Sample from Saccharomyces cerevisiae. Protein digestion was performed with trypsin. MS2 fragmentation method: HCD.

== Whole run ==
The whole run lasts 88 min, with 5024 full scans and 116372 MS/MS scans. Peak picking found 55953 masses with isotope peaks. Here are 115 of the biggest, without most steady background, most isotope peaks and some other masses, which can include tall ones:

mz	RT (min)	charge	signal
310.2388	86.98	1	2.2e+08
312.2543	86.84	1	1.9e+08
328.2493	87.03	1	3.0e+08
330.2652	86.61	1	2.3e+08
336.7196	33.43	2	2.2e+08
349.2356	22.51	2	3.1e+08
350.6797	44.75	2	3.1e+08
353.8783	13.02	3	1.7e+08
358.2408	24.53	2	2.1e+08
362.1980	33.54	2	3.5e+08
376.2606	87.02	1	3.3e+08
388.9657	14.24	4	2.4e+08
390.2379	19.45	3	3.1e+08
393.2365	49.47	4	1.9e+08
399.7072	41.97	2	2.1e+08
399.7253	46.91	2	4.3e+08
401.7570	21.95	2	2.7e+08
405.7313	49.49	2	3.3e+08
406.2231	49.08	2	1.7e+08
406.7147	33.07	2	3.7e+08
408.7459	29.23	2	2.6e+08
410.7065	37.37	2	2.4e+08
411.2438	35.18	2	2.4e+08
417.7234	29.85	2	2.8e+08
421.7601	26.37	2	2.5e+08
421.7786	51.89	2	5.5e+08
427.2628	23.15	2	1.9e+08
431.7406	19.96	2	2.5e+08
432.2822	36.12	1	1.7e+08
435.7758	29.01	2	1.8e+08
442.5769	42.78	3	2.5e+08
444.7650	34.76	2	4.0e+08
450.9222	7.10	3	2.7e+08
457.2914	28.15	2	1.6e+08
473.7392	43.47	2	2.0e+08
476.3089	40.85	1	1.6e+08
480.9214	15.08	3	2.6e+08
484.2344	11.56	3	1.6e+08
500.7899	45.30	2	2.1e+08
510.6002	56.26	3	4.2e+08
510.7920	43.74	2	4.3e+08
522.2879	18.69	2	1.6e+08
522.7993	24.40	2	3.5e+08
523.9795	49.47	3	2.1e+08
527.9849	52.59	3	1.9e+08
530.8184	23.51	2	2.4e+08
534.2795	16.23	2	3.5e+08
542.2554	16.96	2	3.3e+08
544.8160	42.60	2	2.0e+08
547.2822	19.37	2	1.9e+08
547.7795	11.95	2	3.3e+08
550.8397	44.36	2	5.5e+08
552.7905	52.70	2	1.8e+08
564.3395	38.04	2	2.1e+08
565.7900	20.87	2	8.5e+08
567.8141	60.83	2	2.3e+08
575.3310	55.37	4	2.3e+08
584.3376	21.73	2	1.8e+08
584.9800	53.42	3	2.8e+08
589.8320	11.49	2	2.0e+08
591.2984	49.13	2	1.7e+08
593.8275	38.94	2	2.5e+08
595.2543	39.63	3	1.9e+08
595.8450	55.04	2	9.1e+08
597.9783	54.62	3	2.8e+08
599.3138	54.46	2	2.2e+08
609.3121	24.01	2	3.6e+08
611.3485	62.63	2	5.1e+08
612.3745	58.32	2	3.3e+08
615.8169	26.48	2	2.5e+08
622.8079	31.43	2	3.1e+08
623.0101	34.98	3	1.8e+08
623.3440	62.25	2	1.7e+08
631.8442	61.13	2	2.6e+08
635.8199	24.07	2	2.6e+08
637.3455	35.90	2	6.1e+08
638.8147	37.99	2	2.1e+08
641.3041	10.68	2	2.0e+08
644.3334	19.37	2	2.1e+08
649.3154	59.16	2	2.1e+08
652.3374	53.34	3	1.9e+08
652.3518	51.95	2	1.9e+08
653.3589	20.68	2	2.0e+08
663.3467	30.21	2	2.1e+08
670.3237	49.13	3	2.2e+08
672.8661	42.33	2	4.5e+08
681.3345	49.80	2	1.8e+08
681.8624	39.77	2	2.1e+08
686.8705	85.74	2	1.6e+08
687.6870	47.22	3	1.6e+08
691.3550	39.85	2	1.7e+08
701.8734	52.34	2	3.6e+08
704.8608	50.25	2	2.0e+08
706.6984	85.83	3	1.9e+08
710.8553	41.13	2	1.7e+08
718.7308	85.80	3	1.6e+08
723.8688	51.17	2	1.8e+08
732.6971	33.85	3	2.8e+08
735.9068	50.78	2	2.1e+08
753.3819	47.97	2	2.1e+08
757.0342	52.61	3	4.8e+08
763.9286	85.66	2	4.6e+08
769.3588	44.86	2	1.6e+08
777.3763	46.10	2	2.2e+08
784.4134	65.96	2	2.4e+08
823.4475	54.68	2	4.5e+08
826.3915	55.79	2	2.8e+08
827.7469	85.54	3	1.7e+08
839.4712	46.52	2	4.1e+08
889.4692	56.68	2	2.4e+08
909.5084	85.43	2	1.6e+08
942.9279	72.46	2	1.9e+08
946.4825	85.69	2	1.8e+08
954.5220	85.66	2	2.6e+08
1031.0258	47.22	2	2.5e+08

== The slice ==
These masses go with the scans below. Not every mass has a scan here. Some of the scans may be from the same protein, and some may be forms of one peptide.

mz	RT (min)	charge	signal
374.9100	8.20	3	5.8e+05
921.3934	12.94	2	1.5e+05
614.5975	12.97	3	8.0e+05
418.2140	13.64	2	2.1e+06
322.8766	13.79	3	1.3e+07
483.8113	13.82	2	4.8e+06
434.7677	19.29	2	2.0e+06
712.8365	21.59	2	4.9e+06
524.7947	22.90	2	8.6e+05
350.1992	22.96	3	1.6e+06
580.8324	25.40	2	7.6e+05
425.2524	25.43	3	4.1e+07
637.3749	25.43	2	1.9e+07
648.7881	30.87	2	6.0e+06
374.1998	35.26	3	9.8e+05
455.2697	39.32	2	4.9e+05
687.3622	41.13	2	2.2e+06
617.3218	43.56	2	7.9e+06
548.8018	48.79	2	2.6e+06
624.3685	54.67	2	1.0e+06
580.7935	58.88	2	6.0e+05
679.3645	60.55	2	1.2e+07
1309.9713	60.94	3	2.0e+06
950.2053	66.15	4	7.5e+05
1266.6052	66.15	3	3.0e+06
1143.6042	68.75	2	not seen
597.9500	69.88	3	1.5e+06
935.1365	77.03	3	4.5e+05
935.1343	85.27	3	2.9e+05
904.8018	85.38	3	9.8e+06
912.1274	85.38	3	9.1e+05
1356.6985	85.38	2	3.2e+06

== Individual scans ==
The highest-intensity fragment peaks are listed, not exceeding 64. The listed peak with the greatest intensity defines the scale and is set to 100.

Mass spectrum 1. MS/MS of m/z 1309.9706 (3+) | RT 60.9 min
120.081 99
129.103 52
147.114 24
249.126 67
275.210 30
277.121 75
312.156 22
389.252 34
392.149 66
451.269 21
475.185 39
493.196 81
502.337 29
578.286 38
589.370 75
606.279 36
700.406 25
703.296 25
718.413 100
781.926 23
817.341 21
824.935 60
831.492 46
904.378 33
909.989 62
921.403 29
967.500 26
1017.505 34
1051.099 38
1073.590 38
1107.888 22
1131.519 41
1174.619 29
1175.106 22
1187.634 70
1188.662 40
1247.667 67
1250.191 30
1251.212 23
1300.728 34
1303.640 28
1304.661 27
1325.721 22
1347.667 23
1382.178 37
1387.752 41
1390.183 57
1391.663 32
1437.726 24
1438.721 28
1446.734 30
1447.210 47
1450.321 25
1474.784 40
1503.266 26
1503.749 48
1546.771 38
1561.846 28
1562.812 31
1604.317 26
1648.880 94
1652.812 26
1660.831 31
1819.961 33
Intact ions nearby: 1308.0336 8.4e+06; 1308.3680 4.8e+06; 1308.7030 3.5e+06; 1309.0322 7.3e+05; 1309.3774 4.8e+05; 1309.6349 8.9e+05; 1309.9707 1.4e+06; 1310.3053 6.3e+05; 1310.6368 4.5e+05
Fragment matches: 147.114: y1 +K, 275.210: y2 +K, 389.252: y3 +N, 502.337: y4 +L, 589.370: y5 +S, 718.413: y6 +E, 831.492: y7 +I, 1073.590: y9 +NQ, 1187.634: y10 +N, 1300.728: y11 +L, 1387.752: y12 +S, 1474.784: y13 +S, 1561.846: y14 +S, 1648.880: y15 +S, 824.935: y15^2, 909.989: y17^2 +GI, 967.500: y18^2 +D, 1390.183: y26^2, 1446.734: y27^2 +L, 1503.266: y28^2 +L, 1546.771: y29^2 +S, 1660.831: y31^2 +NN, 277.121: b2 +FE, 392.149: b3 +D, 493.196: b4 +T, 606.279: b5 +L, 921.403: b8 +NNS, 129.103: y1-18, 700.406: y6-18, 1437.726: y27-18^2, 475.185: b4-18, 703.296: b6-17, 817.341: b7-17, 904.378: b8-17, 249.126: a2, 578.286: a5, 1303.640: prec-17^3, 120.081: imm(F)
Putative peptide: FEDTLNNSLLSDDDKDAVDGISSSSLNNQIESLNKK as its M+2 isotope
Certainty: 0.99
Source protein: MICOS complex subunit MIC19 (MIC19, P43594)

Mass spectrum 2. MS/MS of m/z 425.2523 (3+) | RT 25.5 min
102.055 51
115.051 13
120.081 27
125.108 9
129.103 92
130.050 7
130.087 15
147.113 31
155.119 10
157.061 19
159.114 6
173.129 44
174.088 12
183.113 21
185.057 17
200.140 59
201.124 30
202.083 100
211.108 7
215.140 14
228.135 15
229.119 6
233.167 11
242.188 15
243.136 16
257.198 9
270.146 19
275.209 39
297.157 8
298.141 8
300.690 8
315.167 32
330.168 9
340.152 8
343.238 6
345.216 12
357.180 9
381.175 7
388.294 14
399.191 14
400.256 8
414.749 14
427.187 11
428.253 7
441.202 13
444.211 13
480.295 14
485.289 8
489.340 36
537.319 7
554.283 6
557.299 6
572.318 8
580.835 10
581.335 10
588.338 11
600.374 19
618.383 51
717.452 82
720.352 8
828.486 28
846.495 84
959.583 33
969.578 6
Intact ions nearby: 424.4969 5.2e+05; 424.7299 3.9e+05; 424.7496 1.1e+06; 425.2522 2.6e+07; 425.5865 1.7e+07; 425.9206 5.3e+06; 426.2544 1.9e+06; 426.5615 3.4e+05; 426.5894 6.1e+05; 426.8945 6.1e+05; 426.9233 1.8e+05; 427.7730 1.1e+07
Fragment matches: 147.113: y1 +K, 275.209: y2 +K, 388.294: y3 +L, 489.340: y4 +T, 618.383: y5 +E, 717.452: y6 +V, 846.495: y7 +E, 959.583: y8 +L, 480.295: y8^2, 537.319: y9^2 +N, 580.835: y10^2 +S, 201.124: b2 +LS, 315.167: b3 +N, 428.253: b4 +L, 557.299: b5 +E, 129.103: y1-18, 130.087: y1-17, 257.198: y2-18, 600.374: y5-18, 300.690: y5-18^2, 828.486: y7-18, 414.749: y7-18^2, 572.318: y10-17^2, 183.113: b2-18, 297.157: b3-18, 298.141: b3-17, 173.129: a2, 400.256: a4, 174.088: internal SN-28, 200.140: internal NL-28, 202.083: internal SN, 211.108: internal EV-18, 215.140: internal TL, 228.135: internal NL, 229.119: internal EV, 242.188: internal LK, 243.136: internal LE, 330.168: internal VET, 343.238: internal TLK, 357.180: internal NLE, 444.211: internal SNLE, 102.055: imm(E), 581.335: y10^2 iso1
Putative peptide: LSNLEVETLKK
Certainty: 0.99
Source protein: MICOS complex subunit MIC19 (MIC19, P43594)

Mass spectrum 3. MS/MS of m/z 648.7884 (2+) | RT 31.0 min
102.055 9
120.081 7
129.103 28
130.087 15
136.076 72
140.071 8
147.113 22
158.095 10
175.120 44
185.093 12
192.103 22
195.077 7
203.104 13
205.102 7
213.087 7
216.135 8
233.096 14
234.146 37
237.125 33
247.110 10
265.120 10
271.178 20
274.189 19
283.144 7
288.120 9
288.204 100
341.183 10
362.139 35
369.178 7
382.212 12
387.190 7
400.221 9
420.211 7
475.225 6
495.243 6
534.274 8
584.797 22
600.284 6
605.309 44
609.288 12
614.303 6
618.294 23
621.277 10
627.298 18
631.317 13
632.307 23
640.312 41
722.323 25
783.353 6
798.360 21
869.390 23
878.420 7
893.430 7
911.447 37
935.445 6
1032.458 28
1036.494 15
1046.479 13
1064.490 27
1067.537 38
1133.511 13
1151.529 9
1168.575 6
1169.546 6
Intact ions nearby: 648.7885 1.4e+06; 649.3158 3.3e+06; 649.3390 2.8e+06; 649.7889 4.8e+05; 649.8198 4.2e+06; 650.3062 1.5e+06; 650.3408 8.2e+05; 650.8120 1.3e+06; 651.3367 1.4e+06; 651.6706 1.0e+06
Fragment matches: 147.113: y1 +K, 621.277: y5, 722.323: y6 +T, 869.390: y7 +F, 1032.458: y8 +Y, 1133.511: y9 +T, 265.120: b2 +YT, 129.103: y1-18, 130.087: y1-17, 387.190: y3-18, 247.110: b2-18, 237.125: a2, 102.055: imm(E), 120.081: imm(F), 136.076: imm(Y)
Putative peptide: YTYFTTDEEK
Certainty: 0.99
Source protein: Mitochondrial pyruvate carrier 1 (MPC1, P53157)

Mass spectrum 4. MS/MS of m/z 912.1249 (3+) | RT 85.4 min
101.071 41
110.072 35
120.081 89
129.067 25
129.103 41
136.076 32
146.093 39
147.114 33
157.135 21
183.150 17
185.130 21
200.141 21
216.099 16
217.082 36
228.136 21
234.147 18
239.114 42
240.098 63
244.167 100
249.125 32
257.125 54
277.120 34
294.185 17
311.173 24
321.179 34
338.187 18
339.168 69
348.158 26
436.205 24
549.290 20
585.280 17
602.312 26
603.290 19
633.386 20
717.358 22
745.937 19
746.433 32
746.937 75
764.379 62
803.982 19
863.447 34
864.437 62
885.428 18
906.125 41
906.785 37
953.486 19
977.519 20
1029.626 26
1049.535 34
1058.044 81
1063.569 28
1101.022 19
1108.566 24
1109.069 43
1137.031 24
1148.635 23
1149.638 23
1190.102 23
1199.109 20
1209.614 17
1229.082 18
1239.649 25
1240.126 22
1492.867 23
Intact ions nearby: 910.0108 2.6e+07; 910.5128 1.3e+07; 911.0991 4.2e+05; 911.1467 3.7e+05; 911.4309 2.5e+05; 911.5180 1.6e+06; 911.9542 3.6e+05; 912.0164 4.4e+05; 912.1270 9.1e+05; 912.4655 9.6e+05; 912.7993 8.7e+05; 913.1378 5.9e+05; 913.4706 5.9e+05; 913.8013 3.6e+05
Fragment matches: 147.114: y1 +K, 234.147: y2 +S, 321.179: y3 +S, 436.205: y4 +D, 549.290: y5 +L, 764.379: y7 +SQ, 863.447: y8 +V, 1063.569: y10 +SL, 1058.044: y19^2, 1108.566: y20^2 +T, 1190.102: y21^2 +Y, 1239.649: y22^2 +V, 257.125: b2 +QQ, 717.358: b6, 129.103: y1-18, 1049.535: y19-17^2, 239.114: b2-18, 240.098: b2-17, 338.187: b3-18, 339.168: b3-17, 603.290: b5-17, 101.071: a1, 906.125: prec-18^3, 200.141: internal QV-28, 216.099: internal SQ, 228.136: internal QV, 120.081: imm(F), 136.076: imm(Y), 1109.069: y20^2 iso1
Putative peptide: QQVYTPLTQIDFSQSLVSQLDSSK plus a sodium ion in place of a proton (+21.982 Da), site not determined
Certainty: 0.90
Source protein: MICOS complex subunit MIC19 (MIC19, P43594)

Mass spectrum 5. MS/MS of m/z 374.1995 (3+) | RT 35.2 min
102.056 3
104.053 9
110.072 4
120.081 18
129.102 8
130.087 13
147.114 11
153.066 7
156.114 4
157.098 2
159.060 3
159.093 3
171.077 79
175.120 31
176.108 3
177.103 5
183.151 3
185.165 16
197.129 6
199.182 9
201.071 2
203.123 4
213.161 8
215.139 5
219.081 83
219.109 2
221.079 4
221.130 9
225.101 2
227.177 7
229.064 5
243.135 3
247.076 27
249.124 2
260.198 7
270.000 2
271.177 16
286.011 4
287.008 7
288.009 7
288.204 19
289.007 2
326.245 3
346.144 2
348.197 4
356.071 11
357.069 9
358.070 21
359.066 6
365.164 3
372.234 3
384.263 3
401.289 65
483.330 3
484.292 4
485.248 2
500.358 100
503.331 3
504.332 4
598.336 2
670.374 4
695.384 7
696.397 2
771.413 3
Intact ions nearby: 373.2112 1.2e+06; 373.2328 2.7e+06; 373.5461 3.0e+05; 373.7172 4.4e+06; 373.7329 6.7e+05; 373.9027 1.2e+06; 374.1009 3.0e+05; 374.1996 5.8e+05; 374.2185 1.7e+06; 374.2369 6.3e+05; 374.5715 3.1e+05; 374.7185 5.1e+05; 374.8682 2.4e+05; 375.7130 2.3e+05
Fragment matches: 147.114: y1 +K, 260.198: y2 +L, 484.292: y4 +SH, 670.374: y5 +W, 771.413: y6 +T, 129.102: y1-18, 130.087: y1-17, 110.072: imm(H), 120.081: imm(F), 159.093: imm(W)
Putative peptide: TTFTWSHLK
Certainty: 0.90
Source protein: Intron-encoded DNA endonuclease aI3 (AI3, P03877)

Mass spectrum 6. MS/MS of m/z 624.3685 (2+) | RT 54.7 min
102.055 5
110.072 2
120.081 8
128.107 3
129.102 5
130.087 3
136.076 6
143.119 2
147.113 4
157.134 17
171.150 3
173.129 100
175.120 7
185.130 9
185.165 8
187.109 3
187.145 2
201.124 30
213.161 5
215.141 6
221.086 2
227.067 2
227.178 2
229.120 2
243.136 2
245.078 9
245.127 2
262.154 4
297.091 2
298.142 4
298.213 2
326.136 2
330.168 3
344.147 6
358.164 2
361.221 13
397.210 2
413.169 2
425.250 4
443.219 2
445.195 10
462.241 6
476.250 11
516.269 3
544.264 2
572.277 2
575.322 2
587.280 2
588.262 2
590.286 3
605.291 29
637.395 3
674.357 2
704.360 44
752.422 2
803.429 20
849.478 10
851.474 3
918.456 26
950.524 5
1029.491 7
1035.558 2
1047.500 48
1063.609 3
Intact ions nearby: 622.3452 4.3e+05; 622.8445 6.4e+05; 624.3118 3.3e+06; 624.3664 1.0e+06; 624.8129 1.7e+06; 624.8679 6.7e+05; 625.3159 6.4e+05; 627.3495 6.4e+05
Fragment matches: 147.113: y1 +K, 637.395: y5, 752.422: y6 +D, 849.478: y7 +P, 950.524: y8 +T, 1063.609: y9 +I, 185.130: b2 +AI, 298.213: b3 +I, 129.102: y1-18, 130.087: y1-17, 157.134: a2, 136.076: imm(Y)
Putative peptide: AIITPDYTLIK
Certainty: 0.90
Source protein: Increased recombination centers protein 19 (IRC19, Q07843)
Probably co-isolated: SIEDVVEDVSR, charge 2, m/z 624.31; its peaks: 175.120: y1, 201.124: b2, 262.154: y2, 330.168: b3, 361.221: y3, 445.195: b4, 476.250: y4, 544.264: b5, 605.291: y5, 704.360: y6, 803.429: y7, 918.456: y8, 1047.500: y9

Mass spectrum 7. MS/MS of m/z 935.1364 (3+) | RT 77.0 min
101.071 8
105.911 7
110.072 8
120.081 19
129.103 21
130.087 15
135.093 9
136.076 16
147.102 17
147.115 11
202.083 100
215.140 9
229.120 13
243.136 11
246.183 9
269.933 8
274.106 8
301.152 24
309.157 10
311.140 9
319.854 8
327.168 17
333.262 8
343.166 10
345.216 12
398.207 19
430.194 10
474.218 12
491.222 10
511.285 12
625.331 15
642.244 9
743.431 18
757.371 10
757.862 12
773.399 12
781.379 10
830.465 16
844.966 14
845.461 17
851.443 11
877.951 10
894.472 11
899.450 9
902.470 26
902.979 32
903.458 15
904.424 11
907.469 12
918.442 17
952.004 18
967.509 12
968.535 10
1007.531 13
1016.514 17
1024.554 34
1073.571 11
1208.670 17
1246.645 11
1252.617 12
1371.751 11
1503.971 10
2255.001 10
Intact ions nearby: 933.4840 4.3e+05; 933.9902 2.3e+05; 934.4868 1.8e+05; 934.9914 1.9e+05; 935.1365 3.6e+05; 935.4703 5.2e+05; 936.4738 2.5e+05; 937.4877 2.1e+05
Fragment matches: 147.115: y1 +K, 246.183: y2 +V, 743.431: y7, 830.465: y8 +S, 1024.554: y10 +GH, 1208.670: y12 +AI, 844.966: y16^2, 902.470: y17^2 +N[Deamidated], 952.004: y18^2 +V, 1016.514: y19^2 +E, 202.083: b2 +SN, 301.152: b3 +V, 430.194: b4 +E, 129.103: y1-18, 130.087: y1-17, 1007.531: y10-17, 642.244: b6-17, 215.140: internal LE-28, 229.120: internal VE, 243.136: internal LE, 311.140: internal FY, 110.072: imm(H), 120.081: imm(F), 136.076: imm(Y), 845.461: y16^2 iso1, 902.979: y17^2 iso1
Putative peptide: SNVENDLEVN[Deamidated]GLFYAIGHSPATDIVK
Certainty: 0.95
Source protein: Thioredoxin reductase 2, mitochondrial (TRR2, P38816)

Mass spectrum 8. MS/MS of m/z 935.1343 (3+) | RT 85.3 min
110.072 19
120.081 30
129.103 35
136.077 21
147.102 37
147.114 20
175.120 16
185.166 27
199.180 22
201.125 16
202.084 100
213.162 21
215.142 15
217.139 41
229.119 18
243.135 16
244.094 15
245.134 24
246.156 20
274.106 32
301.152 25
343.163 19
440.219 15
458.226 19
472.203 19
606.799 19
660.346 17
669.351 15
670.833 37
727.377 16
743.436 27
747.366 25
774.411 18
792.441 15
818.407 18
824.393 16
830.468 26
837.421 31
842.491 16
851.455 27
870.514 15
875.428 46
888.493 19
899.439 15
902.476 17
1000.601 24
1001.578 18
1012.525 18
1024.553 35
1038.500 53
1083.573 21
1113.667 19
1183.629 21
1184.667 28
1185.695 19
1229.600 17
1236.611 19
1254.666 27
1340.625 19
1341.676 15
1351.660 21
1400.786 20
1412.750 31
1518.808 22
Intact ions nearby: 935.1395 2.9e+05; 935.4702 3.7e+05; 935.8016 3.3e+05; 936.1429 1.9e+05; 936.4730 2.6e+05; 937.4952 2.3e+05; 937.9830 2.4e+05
The same precursor as scan 7, but 8 min later. Recurring here: scan 7's b2, b3, y1, y7, y8, y10 and y17^2.
Fragment matches: 147.114: y1 +K, 743.436: y7, 830.468: y8 +S, 1024.553: y10 +GH, 1518.808: y14, 902.476: y17^2 +N[Deamidated]GL, 202.084: b2 +SN, 301.152: b3 +V, 129.103: y1-18, 343.163: internal NVE, 110.072: imm(H), 120.081: imm(F), 136.077: imm(Y)
Putative peptide: SNVENDLEVN[Deamidated]GLFYAIGHSPATDIVK
Certainty: 0.85
Source protein: Thioredoxin reductase 2, mitochondrial (TRR2, P38816)

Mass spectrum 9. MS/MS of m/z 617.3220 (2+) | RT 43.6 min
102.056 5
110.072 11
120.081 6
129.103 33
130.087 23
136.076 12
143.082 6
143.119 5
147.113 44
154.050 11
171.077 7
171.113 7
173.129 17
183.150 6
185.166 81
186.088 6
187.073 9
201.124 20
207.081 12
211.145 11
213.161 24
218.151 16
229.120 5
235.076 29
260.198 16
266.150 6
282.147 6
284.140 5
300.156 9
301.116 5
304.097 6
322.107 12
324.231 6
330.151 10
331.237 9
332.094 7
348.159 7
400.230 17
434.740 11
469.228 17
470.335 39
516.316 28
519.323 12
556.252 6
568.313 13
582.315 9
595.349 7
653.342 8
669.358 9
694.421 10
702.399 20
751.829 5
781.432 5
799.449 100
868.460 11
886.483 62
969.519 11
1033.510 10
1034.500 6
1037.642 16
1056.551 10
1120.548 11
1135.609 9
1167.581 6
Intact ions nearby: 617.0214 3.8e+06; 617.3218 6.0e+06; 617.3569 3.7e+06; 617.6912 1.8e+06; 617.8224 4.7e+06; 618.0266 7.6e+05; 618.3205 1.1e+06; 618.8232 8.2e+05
Fragment matches: 147.113: y1 +K, 218.151: y2 +A, 331.237: y3 +L, 516.316: y5 +GQ, 702.399: y6 +W, 799.449: y7 +P, 400.230: y7^2, 886.483: y8 +S, 1033.510: y9 +M[Oxidation], 1120.548: y10 +S, 201.124: b2 +LS, 348.159: b3 +M[Oxidation], 129.103: y1-18, 130.087: y1-17, 434.740: y8-18^2, 969.519: y9-64, 1056.551: y10-64, 330.151: b3-18, 173.129: a2, 186.088: internal GQ, 207.081: internal SM[Oxidation]-28, 235.076: internal SM[Oxidation], 284.140: internal PW, 304.097: internal SM[Oxidation]S-18, 322.107: internal SM[Oxidation]S, 653.342: internal PWGQLA
Putative peptide: LSM[Oxidation]SPWGQLAK
Certainty: 0.99
Source protein: Large ribosomal subunit protein uL2m (RML2, P32611)

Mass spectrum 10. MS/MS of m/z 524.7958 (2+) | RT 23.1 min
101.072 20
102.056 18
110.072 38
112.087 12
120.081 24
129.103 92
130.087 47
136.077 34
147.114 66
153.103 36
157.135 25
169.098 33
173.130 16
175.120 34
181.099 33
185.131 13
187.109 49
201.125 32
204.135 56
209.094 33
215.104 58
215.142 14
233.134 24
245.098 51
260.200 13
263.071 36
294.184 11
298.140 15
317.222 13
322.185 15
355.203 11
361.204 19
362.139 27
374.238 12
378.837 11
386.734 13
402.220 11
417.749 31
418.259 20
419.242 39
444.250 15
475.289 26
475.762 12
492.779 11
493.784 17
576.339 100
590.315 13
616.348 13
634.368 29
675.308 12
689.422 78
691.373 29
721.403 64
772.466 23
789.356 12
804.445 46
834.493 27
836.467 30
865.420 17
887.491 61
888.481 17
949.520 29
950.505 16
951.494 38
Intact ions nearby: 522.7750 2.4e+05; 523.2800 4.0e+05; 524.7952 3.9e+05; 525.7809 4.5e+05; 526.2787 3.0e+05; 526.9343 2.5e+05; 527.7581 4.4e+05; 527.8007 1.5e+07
Fragment matches: 175.120: y1 +R, 322.185: y2 +F, 419.242: y3 +P, 634.368: y5 +SK, 721.403: y6 +S, 361.204: y6^2, 834.493: y7 +L, 417.749: y7^2, 949.520: y8 +D, 215.104: b2 +VD, 402.220: y3-17, 355.203: b7-18^2, 187.109: a2, 112.087: imm(R-17), 120.081: imm(F)
Putative peptide: VDLSSKPFR
Certainty: 0.99
Source protein: Thioredoxin reductase 2, mitochondrial (TRR2, P38816)
Probably co-isolated: VDM[Oxidation]ITGTLGK, charge 2, m/z 525.78; its peaks: 147.114: y1, 204.135: y2, 317.222: y3, 362.139: b3, 475.289: y5, 576.339: y6, 689.422: y7

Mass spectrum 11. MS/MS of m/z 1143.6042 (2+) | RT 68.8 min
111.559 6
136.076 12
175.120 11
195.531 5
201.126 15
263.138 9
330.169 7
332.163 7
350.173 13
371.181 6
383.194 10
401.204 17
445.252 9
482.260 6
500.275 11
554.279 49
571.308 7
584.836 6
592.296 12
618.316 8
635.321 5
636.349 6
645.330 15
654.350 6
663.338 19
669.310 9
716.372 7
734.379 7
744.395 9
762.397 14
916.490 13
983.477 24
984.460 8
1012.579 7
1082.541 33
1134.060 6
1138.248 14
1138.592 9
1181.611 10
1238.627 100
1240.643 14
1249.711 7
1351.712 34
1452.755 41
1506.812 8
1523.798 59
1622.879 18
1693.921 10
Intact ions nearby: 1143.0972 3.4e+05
Fragment matches: 175.120: y1 +R, 554.279: y4 +HQN, 669.310: y5 +D, 983.477: y8 +SNI, 1082.541: y9 +V, 1181.611: y10 +V, 1238.627: y11 +G, 1351.712: y12 +I, 1452.755: y13 +T, 1523.798: y14 +A, 1622.879: y15 +V, 1693.921: y16 +A, 263.138: b2 +YV, 350.173: b3 +S, 592.296: b5 +LE, 663.338: b6 +A, 762.397: b7 +V, 332.163: b3-18, 445.252: b4-18, 645.330: b6-18, 744.395: b7-18, 916.490: b9-18, 201.126: internal SL, 330.169: internal SLE, 401.204: internal SLEA, 136.076: imm(Y)
Putative peptide: YVSLEAVATIGVVSNIDHQNR as its M+1 isotope
Certainty: 0.99
Source protein: Large ribosomal subunit protein uL2m (RML2, P32611)

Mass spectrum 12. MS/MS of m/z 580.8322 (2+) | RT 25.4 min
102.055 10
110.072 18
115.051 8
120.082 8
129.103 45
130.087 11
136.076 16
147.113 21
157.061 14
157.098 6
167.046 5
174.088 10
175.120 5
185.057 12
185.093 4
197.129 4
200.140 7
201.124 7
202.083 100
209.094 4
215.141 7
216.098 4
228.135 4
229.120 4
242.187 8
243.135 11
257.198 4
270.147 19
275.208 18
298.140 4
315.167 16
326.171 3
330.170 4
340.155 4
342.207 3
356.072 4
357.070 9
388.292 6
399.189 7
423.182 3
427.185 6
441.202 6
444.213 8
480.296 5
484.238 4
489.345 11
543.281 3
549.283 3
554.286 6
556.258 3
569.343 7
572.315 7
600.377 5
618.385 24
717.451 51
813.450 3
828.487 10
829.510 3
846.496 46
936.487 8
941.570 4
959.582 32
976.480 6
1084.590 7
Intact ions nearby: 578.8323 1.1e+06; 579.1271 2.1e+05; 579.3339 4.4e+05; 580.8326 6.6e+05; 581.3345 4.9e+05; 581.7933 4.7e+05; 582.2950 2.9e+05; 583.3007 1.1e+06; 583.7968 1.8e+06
Relative to scan 2, the neutral mass is about 113.09 Da lighter. The two peak together, so the shorter may have broken off the longer in the ion source. Recurring here: scan 2's y2, y3, y4, y5, y6, y7, y8 and y8^2. Moved by the same mass: that scan's b3 to 202.083 (b2 here), b4 to 315.167 (b3 here), b5 to 444.213 (b4 here).
Fragment matches: 147.113: y1 +K, 275.208: y2 +K, 388.292: y3 +L, 489.345: y4 +T, 618.385: y5 +E, 717.451: y6 +V, 846.496: y7 +E, 959.582: y8 +L, 480.296: y8^2, 202.083: b2 +SN, 315.167: b3 +L, 444.213: b4 +E, 543.281: b5 +V, 129.103: y1-18, 130.087: y1-17, 257.198: y2-18, 600.377: y5-18, 828.487: y7-18, 941.570: y8-18, 185.057: b2-17, 298.140: b3-17, 427.185: b4-17, 174.088: a2, 572.315: prec-17^2, 197.129: internal TL-18, 200.140: internal NL-28, 201.124: internal EV-28, 215.141: internal TL, 228.135: internal NL, 229.120: internal EV, 242.187: internal LK, 243.135: internal LE, 330.170: internal VET, 102.055: imm(E)
Putative peptide: SNLEVETLKK
Certainty: 0.99
Source protein: MICOS complex subunit MIC19 (MIC19, P43594)

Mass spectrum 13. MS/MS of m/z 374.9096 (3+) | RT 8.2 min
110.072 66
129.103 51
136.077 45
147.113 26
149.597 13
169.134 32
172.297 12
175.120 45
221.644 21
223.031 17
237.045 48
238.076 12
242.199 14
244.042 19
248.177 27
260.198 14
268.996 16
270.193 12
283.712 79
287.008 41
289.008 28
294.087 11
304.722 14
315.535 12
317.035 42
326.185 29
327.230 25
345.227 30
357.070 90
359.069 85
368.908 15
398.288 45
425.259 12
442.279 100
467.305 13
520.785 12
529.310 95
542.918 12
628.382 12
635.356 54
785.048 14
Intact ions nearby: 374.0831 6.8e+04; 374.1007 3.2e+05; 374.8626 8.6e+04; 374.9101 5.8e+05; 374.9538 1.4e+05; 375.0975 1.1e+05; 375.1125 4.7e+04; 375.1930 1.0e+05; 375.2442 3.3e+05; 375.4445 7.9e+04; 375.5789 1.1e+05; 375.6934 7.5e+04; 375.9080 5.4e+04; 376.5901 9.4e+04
Fragment matches: 175.120: y1 +R, 345.227: y3 +GL, 442.279: y4 +P, 221.644: y4^2, 529.310: y5 +S, 628.382: y6 +V, 270.193: b2 +RL, 398.288: b3 +K, 248.177: b4^2 +P, 425.259: y4-17, 242.199: a2, 368.908: prec-18^3
Putative peptide: RLKPVSPGLR
Certainty: 0.99
Source protein: Large ribosomal subunit protein uL2m (RML2, P32611)

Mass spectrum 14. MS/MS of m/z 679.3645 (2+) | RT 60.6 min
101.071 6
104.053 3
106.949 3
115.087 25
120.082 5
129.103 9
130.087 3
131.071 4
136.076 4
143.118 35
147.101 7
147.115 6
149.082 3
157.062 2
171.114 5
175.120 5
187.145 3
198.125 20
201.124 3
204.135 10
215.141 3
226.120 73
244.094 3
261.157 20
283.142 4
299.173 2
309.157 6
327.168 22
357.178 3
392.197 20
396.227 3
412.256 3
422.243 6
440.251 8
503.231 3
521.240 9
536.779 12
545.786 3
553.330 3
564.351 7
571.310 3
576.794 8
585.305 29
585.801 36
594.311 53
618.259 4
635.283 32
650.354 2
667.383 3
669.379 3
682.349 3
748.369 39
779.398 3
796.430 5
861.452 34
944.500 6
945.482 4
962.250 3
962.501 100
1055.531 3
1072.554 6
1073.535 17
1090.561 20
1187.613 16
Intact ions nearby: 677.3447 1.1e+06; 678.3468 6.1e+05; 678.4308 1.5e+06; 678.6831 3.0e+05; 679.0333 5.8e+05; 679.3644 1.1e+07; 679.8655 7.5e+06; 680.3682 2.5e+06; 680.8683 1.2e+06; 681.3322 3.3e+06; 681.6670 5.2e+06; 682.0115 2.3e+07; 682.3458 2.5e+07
Fragment matches: 147.115: y1 +K, 204.135: y2 +G, 261.157: y3 +G, 392.197: y4 +M, 521.240: y5 +E, 635.283: y6 +N, 748.369: y7 +L, 861.452: y8 +L, 962.501: y9 +T, 1090.561: y10 +Q, 545.786: y10^2, 1187.613: y11 +P, 594.311: y11^2, 171.114: b2 +GI, 396.227: b4 +PQ, 129.103: y1-18, 130.087: y1-17, 503.231: y5-18, 618.259: y6-17, 944.500: y9-18, 945.482: y9-17, 1072.554: y10-18, 1073.535: y10-17, 536.779: y10-18^2, 585.305: y11-18^2, 585.801: y11-17^2, 143.118: a2, 187.145: internal TL-28, 198.125: internal PQ-28, 215.141: internal TL, 226.120: internal PQ, 244.094: internal NE, 309.157: internal PQT-18, 327.168: internal PQT, 357.178: internal LNE, 440.251: internal IPQT, 667.383: internal PQTLLN, 101.071: imm(Q), 104.053: imm(M)
Putative peptide: GIPQTLLNEMGGK
Certainty: 0.99
Source protein: Large ribosomal subunit protein uL2m (RML2, P32611)

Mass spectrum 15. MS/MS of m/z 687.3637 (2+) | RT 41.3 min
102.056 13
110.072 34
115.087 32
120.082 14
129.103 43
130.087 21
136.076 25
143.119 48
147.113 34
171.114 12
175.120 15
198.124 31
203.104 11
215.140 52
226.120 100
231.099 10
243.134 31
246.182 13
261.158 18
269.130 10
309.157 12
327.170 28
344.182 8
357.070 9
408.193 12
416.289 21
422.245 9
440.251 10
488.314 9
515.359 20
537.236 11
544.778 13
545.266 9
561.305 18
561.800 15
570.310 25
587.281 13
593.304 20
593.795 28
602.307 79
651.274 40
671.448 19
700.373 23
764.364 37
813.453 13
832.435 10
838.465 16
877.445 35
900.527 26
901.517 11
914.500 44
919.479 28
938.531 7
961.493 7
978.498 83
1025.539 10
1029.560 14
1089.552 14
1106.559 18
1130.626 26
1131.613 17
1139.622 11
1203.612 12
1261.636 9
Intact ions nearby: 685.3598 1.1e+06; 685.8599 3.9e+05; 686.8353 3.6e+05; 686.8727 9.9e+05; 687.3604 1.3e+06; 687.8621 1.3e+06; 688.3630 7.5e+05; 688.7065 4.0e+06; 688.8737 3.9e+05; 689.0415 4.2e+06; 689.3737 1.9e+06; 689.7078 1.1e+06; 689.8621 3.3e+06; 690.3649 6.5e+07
Against scan 14, this peptide measures about 16.00 Da heavier. The peaks in common include scan 14's b2, y1 and y3. Moved by the same mass: that scan's y4 to 408.193, y5 to 537.236, y6 to 651.274, y7 to 764.364, y8 to 877.445.
Fragment matches: 147.113: y1 +K, 261.158: y3 +GG, 408.193: y4 +M[Oxidation], 537.236: y5 +E, 651.274: y6 +N, 764.364: y7 +L, 877.445: y8 +L, 978.498: y9 +T, 1106.559: y10 +Q, 1203.612: y11 +P, 602.307: y11^2, 171.114: b2 +GI, 129.103: y1-18, 130.087: y1-17, 587.281: y6-64, 813.453: y8-64, 914.500: y9-64, 544.778: y10-18^2, 545.266: y10-17^2, 570.310: y11-64^2, 593.304: y11-18^2, 593.795: y11-17^2, 143.119: a2, 309.157: internal PQT-18, 327.170: internal PQT, 440.251: internal IPQT, 102.056: imm(E)
Putative peptide: GIPQTLLNEM[Oxidation]GGK
Certainty: 0.99
Source protein: Large ribosomal subunit protein uL2m (RML2, P32611)
Probably co-isolated: LETENDGVVGLVK, charge 2, m/z 686.87; its peaks: 243.134: b2, 246.182: y2, 344.182: b3, 416.289: y4, 515.359: y5, 671.448: y7, 1029.560: y10

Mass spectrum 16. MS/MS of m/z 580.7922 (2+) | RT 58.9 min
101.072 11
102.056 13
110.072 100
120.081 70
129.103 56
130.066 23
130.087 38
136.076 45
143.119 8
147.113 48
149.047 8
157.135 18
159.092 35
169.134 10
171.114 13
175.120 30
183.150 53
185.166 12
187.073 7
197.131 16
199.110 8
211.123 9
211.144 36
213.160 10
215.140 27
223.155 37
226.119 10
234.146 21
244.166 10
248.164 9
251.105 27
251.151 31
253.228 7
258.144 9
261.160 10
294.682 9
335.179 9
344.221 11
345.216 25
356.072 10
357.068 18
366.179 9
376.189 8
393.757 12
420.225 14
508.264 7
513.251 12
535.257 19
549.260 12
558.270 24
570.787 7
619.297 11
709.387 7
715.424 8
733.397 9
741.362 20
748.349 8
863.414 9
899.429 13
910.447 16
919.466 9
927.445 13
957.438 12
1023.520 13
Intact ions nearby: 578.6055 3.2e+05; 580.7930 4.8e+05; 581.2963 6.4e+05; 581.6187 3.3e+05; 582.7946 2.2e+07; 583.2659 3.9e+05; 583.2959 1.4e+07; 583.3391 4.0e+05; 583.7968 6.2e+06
Fragment matches: 147.113: y1 +K, 234.146: y2 +S, 420.225: y3 +W, 535.257: y4 +D, 910.447: y7 +DFL, 1023.520: y8 +L, 251.151: b2 +HL, 366.179: b3 +D, 513.251: b4 +F, 741.362: b6 +LD, 927.445: b7 +W, 129.103: y1-18, 130.087: y1-17, 223.155: a2, 261.160: internal FL, 376.189: internal LDF, 110.072: imm(H), 120.081: imm(F), 159.092: imm(W)
Putative peptide: HLDFLDWSK
Certainty: 0.99
Source protein: Intron-encoded DNA endonuclease aI3 (AI3, P03877)

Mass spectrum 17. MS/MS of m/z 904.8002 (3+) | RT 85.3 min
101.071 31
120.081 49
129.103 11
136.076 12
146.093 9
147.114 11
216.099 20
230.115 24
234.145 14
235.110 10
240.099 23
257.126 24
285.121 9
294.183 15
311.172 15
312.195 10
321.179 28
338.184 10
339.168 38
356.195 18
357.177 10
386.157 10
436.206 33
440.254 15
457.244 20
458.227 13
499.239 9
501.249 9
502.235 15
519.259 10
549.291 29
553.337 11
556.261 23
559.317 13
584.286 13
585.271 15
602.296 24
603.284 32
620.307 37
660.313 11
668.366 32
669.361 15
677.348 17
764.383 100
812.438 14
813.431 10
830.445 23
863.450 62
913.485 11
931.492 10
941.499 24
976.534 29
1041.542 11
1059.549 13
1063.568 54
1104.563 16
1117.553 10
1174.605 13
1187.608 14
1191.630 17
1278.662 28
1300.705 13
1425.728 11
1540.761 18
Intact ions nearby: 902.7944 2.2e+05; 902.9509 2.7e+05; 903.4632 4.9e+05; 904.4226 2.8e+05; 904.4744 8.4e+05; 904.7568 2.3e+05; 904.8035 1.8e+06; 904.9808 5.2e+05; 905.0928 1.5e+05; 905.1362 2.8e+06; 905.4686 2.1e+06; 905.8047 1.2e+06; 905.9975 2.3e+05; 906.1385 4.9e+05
Against scan 4, this peptide measures about 21.97 Da lighter. Shared peaks include that scan's y1, y2, y3, y4, y5, y7, y8 and y10.
Fragment matches: 147.114: y1 +K, 234.145: y2 +S, 321.179: y3 +S, 436.206: y4 +D, 549.291: y5 +L, 677.348: y6 +Q, 764.383: y7 +S, 863.450: y8 +V, 976.534: y9 +L, 1063.568: y10 +S, 1191.630: y11 +Q, 1278.662: y12 +S, 1425.728: y13 +F, 1540.761: y14 +D, 257.126: b2 +QQ, 356.195: b3 +V, 519.259: b4 +Y, 620.307: b5 +T, 830.445: b7 +PL, 931.492: b8 +T, 1059.549: b9 +Q, 129.103: y1-18, 1174.605: y11-17, 240.099: b2-17, 338.184: b3-18, 339.168: b3-17, 501.249: b4-18, 502.235: b4-17, 602.296: b5-18, 603.284: b5-17, 812.438: b7-18, 913.485: b8-18, 1041.542: b9-18, 101.071: a1, 216.099: internal SQ, 230.115: internal TQ, 235.110: internal FS, 294.183: internal TPL-18, 312.195: internal TPL, 357.177: internal QID, 440.254: internal PLTQ, 458.227: internal TQID, 553.337: internal PLTQI, 668.366: internal PLTQID, 120.081: imm(F), 136.076: imm(Y)
Putative peptide: QQVYTPLTQIDFSQSLVSQLDSSK
Certainty: 0.99
Source protein: MICOS complex subunit MIC19 (MIC19, P43594)

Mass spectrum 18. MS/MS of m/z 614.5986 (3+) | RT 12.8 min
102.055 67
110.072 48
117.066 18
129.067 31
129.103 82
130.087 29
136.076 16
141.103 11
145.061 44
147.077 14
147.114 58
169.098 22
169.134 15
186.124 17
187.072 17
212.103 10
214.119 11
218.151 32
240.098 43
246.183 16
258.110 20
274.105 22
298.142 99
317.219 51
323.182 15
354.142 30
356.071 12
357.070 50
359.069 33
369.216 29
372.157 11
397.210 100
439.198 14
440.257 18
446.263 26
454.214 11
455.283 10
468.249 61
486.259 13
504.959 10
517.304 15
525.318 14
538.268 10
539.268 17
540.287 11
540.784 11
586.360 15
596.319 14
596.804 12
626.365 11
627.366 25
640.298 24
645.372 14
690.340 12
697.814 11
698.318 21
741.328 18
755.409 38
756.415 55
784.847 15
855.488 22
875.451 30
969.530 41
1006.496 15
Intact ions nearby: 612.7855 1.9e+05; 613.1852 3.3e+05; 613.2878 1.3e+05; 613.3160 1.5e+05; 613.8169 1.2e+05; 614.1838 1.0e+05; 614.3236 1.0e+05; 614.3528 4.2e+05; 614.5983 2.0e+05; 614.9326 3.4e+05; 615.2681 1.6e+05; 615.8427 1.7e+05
Fragment matches: 147.114: y1 +K, 246.183: y2 +V, 690.340: y6, 875.451: y8 +GK, 1006.496: y9 +M, 539.268: y10^2 +A, 640.298: y12^2 +SD, 697.814: y13^2 +N[Deamidated], 741.328: y14^2 +S, 784.847: y15^2 +S, 145.061: b2 +SG, 274.105: b3 +E, 129.103: y1-18, 130.087: y1-17, 117.066: a2, 102.055: imm(E)
Putative peptide: SGESSN[Deamidated]SDAMGKDDDVVK
Certainty: 0.99
Source protein: Uncharacterized protein YOR020W-A (YOR020W-A, Q3E824)

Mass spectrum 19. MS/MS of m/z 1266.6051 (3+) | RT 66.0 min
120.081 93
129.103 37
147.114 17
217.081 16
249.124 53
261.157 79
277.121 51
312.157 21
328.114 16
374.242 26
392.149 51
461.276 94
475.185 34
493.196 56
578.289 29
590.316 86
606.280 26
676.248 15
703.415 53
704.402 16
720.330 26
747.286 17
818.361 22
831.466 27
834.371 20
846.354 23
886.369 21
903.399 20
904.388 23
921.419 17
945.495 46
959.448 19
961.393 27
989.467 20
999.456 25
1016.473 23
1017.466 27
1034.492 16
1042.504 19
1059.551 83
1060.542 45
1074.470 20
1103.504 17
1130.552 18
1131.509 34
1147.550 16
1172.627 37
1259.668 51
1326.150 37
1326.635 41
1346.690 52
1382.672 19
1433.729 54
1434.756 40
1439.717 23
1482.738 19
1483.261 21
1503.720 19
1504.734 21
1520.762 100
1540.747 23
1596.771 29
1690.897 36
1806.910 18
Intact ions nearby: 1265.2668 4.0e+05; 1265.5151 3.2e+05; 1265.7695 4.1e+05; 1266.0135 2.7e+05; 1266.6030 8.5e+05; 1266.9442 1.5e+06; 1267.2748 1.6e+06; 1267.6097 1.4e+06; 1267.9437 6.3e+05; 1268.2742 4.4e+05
Fragment matches: 147.114: y1 +K, 261.157: y2 +N, 374.242: y3 +L, 461.276: y4 +S, 590.316: y5 +E, 703.415: y6 +I, 831.466: y7 +Q, 945.495: y8 +N, 1059.551: y9 +N, 1172.627: y10 +L, 1259.668: y11 +S, 1346.690: y12 +S, 1433.729: y13 +S, 1520.762: y14 +S, 1690.897: y16 +GI, 1326.150: y25^2, 1382.672: y26^2 +L, 1482.738: y28^2 +SL, 1596.771: y30^2 +NN, 277.121: b2 +FE, 392.149: b3 +D, 493.196: b4 +T, 606.280: b5 +L, 720.330: b6 +N, 834.371: b7 +N, 921.419: b8 +S, 1034.492: b9 +L, 1147.550: b10 +L, 129.103: y1-18, 1503.720: y14-17, 475.185: b4-18, 903.399: b8-18, 904.388: b8-17, 1016.473: b9-18, 1017.466: b9-17, 1130.552: b10-17, 1074.470: b20-17^2, 249.124: a2, 578.289: a5, 217.081: internal DT, 120.081: imm(F), 1504.734: y14-17 iso1
Putative peptide: FEDTLNNSLLSDDDKDAVDGISSSSLNNQIESLNK
Certainty: 0.99
Source protein: MICOS complex subunit MIC19 (MIC19, P43594)

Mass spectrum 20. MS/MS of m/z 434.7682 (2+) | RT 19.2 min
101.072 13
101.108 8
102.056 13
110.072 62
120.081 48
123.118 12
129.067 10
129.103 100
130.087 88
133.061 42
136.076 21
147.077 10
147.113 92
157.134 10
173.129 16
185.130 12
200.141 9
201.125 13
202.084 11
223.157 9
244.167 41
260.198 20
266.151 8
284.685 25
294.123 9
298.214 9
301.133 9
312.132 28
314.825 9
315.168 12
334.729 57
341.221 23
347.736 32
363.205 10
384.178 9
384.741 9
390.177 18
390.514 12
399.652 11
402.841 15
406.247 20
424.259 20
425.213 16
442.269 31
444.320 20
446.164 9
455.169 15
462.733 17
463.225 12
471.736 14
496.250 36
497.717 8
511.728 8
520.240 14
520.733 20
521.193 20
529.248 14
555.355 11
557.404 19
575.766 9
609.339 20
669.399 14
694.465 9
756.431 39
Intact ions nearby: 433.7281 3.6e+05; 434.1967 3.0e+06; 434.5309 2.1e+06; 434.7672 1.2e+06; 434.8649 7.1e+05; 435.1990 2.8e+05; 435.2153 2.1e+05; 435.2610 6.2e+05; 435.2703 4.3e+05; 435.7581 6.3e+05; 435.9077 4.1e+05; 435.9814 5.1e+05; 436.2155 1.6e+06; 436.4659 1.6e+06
Fragment matches: 147.113: y1 +K, 260.198: y2 +L, 444.320: y4 +AL, 557.404: y5 +I, 694.465: y6 +H, 347.736: y6^2, 312.132: b3 +SSH, 425.213: b4 +I, 496.250: b5 +A, 609.339: b6 +L, 129.103: y1-18, 130.087: y1-17, 294.123: b3-18, 147.077: a2, 298.214: internal IAL, 101.108: imm(K), 110.072: imm(H)
Putative peptide: SSHIALLK
Certainty: 0.99
Source protein: Large ribosomal subunit protein uL2m (RML2, P32611)

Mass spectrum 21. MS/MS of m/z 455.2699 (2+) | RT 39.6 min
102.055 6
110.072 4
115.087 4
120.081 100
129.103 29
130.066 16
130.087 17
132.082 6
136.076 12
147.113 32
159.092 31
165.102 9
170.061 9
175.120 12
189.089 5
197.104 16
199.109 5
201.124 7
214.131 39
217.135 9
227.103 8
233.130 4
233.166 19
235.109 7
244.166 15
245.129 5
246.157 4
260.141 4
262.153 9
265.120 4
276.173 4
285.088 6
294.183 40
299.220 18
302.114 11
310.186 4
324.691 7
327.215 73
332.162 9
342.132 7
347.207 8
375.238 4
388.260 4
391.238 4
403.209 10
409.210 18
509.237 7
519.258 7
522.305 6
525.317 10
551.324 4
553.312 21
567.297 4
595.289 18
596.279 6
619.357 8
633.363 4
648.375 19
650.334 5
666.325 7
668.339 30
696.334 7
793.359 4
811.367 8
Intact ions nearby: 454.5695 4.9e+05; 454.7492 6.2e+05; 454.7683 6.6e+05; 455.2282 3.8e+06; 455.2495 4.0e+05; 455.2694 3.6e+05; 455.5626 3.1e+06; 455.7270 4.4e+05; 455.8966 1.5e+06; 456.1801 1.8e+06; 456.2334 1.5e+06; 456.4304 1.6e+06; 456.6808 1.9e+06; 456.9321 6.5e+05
Fragment matches: 147.113: y1 +K, 294.183: y2 +F, 409.210: y3 +D, 668.339: y5 +MK, 129.103: y1-18, 130.087: y1-17, 276.173: y2-18, 650.334: y5-18, 120.081: imm(F)
Putative peptide: KIMKDFK
Certainty: 0.55
Other candidates: IFPYAAVK as its M+1 isotope (prob. 0.25)
Source protein: Anaphase-promoting complex subunit 2 (APC2, Q12440), if the peptide is right

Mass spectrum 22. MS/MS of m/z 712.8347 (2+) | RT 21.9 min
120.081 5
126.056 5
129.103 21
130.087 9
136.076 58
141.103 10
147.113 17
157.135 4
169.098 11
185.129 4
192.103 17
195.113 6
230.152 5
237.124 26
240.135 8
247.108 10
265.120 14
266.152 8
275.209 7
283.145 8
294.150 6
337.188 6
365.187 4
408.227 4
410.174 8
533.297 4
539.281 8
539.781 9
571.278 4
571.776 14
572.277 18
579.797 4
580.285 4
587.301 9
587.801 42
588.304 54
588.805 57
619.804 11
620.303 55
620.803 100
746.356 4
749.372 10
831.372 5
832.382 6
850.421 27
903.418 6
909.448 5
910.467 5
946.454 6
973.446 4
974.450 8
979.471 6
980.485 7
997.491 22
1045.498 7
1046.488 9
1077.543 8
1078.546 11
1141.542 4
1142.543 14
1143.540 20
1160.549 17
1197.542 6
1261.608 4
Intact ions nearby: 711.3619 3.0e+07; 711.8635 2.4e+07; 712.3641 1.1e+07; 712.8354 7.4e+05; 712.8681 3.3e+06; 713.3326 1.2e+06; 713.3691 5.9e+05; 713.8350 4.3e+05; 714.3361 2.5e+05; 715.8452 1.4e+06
Against scan 3, this peptide measures about 128.09 Da heavier. Shared peaks include that scan's b2 and y1. Moved by the same mass: that scan's y5 to 749.372 (y6 here), y6 to 850.421 (y7 here), y7 to 997.491 (y8 here), y8 to 1160.549 (y9 here), y9 to 1261.608 (y10 here).
Fragment matches: 147.113: y1 +K, 275.209: y2 +K, 533.297: y4 +EE, 749.372: y6 +TD, 850.421: y7 +T, 997.491: y8 +F, 1160.549: y9 +Y, 1261.608: y10 +T, 265.120: b2 +YT, 129.103: y1-18, 130.087: y1-17, 979.471: y8-18, 1142.543: y9-18, 571.776: y9-18^2, 247.108: b2-18, 410.174: b3-18, 237.124: a2, 120.081: imm(F), 136.076: imm(Y), 572.277: y9-18^2 iso1, 1143.540: y9-18 iso1
Putative peptide: YTYFTTDEEKK
Certainty: 0.99
Source protein: Mitochondrial pyruvate carrier 1 (MPC1, P53157)

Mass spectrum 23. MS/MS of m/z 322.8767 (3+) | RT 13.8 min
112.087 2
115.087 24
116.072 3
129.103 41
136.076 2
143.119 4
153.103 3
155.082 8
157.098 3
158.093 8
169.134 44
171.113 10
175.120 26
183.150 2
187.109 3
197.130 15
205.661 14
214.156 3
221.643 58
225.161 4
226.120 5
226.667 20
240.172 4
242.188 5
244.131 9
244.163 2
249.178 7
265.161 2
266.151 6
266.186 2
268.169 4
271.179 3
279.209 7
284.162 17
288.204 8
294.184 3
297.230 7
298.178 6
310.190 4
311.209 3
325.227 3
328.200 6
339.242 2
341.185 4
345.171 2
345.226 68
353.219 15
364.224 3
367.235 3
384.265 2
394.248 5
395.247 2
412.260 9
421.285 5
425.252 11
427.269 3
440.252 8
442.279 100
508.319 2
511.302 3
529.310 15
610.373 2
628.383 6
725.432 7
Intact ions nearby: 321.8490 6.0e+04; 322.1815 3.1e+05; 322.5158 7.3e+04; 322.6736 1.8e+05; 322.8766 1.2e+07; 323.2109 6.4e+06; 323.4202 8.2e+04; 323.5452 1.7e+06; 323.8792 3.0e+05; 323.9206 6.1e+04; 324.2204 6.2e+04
Relative to scan 13, the neutral mass is about 156.10 Da lighter. Recurring here: scan 13's y1, y3, y4, y4^2, y5 and y6. Moved by the same mass: that scan's b3 to 242.188 (b2 here).
Fragment matches: 175.120: y1 +R, 288.204: y2 +L, 345.226: y3 +G, 442.279: y4 +P, 221.643: y4^2, 529.310: y5 +S, 265.161: y5^2, 628.383: y6 +V, 725.432: y7 +P, 427.269: y8^2 +K, 242.188: b2 +LK, 339.242: b3 +P, 158.093: y1-17, 271.179: y2-17, 328.200: y3-17, 425.252: y4-17, 511.302: y5-18, 610.373: y6-18, 225.161: b2-17, 421.285: b4-17, 508.319: b5-17, 143.119: internal GL-28, 155.082: internal PG, 169.134: internal PV-28, 171.113: internal GL, 187.109: internal VS, 197.130: internal PV, 266.151: internal PVS-18, 268.169: internal PGL, 284.162: internal PVS, 325.227: internal KPV, 341.185: internal VSPG, 412.260: internal KPVS, 112.087: imm(R-17)
Putative peptide: LKPVSPGLR
Certainty: 0.99
Source protein: Large ribosomal subunit protein uL2m (RML2, P32611)

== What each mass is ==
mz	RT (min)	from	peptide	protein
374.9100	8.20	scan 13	RLKPVSPGLR	RML2
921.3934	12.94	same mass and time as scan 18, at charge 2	SGESSN[Deamidated]SDAMGKDDDVVK	YOR020W-A
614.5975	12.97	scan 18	SGESSN[Deamidated]SDAMGKDDDVVK	YOR020W-A
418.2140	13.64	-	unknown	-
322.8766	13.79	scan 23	LKPVSPGLR	RML2
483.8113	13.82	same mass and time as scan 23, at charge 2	LKPVSPGLR	RML2
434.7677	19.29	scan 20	SSHIALLK	RML2
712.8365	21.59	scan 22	YTYFTTDEEKK	MPC1
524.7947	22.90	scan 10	VDLSSKPFR	TRR2
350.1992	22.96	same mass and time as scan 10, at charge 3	VDLSSKPFR	TRR2
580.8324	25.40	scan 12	SNLEVETLKK	MIC19
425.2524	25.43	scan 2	LSNLEVETLKK	MIC19
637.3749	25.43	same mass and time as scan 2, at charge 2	LSNLEVETLKK	MIC19
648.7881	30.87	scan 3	YTYFTTDEEK	MPC1
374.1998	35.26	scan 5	TTFTWSHLK	AI3
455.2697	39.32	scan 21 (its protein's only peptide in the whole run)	KIMKDFK (uncertain)	APC2, if the peptide is right (rests on one peptide)
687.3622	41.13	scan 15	GIPQTLLNEM[Oxidation]GGK	RML2
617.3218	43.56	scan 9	LSM[Oxidation]SPWGQLAK	RML2
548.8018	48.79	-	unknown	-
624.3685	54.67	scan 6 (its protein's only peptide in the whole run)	AIITPDYTLIK	IRC19 (rests on one peptide)
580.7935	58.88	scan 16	HLDFLDWSK	AI3
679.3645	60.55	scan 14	GIPQTLLNEMGGK	RML2
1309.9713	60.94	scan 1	FEDTLNNSLLSDDDKDAVDGISSSSLNNQIESLNKK as its M+2 isotope	MIC19
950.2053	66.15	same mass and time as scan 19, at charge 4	FEDTLNNSLLSDDDKDAVDGISSSSLNNQIESLNK	MIC19
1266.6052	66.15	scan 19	FEDTLNNSLLSDDDKDAVDGISSSSLNNQIESLNK	MIC19
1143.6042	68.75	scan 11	YVSLEAVATIGVVSNIDHQNR as its M+1 isotope	RML2
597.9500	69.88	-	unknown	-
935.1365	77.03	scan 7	SNVENDLEVN[Deamidated]GLFYAIGHSPATDIVK	TRR2
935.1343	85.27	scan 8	SNVENDLEVN[Deamidated]GLFYAIGHSPATDIVK	TRR2
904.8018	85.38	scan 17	QQVYTPLTQIDFSQSLVSQLDSSK	MIC19
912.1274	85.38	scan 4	QQVYTPLTQIDFSQSLVSQLDSSK with a sodium ion in place of a proton (+21.982 Da); the site is not settled	MIC19
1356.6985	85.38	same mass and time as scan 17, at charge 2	QQVYTPLTQIDFSQSLVSQLDSSK	MIC19

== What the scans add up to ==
- Scans 1, 2, 4, 12, 17 and 19: 5 peptides of MICOS complex subunit MIC19 (MIC19, P43594). These scans cover residues 15-38 and 60-106 of its 170 residues.
- Scans 3 and 22: 2 peptides of Mitochondrial pyruvate carrier 1 (MPC1, P53157). These scans cover residues 105-115 of its 130 residues.
- Scans 5 and 16: 2 peptides of Intron-encoded DNA endonuclease aI3 (AI3, P03877). These scans cover residues 359-367 and 400-408 of its 415 residues.
- Scans 7, 8 and 10: 2 peptides of Thioredoxin reductase 2, mitochondrial (TRR2, P38816). These scans cover residues 113-121 and 256-281 of its 342 residues.
- Scans 9, 11, 13, 14, 15, 20 and 23: 6 peptides of Large ribosomal subunit protein uL2m (RML2, P32611). These scans cover residues 95-104, 177-184, 212-224, 296-316 and 357-367 of its 393 residues.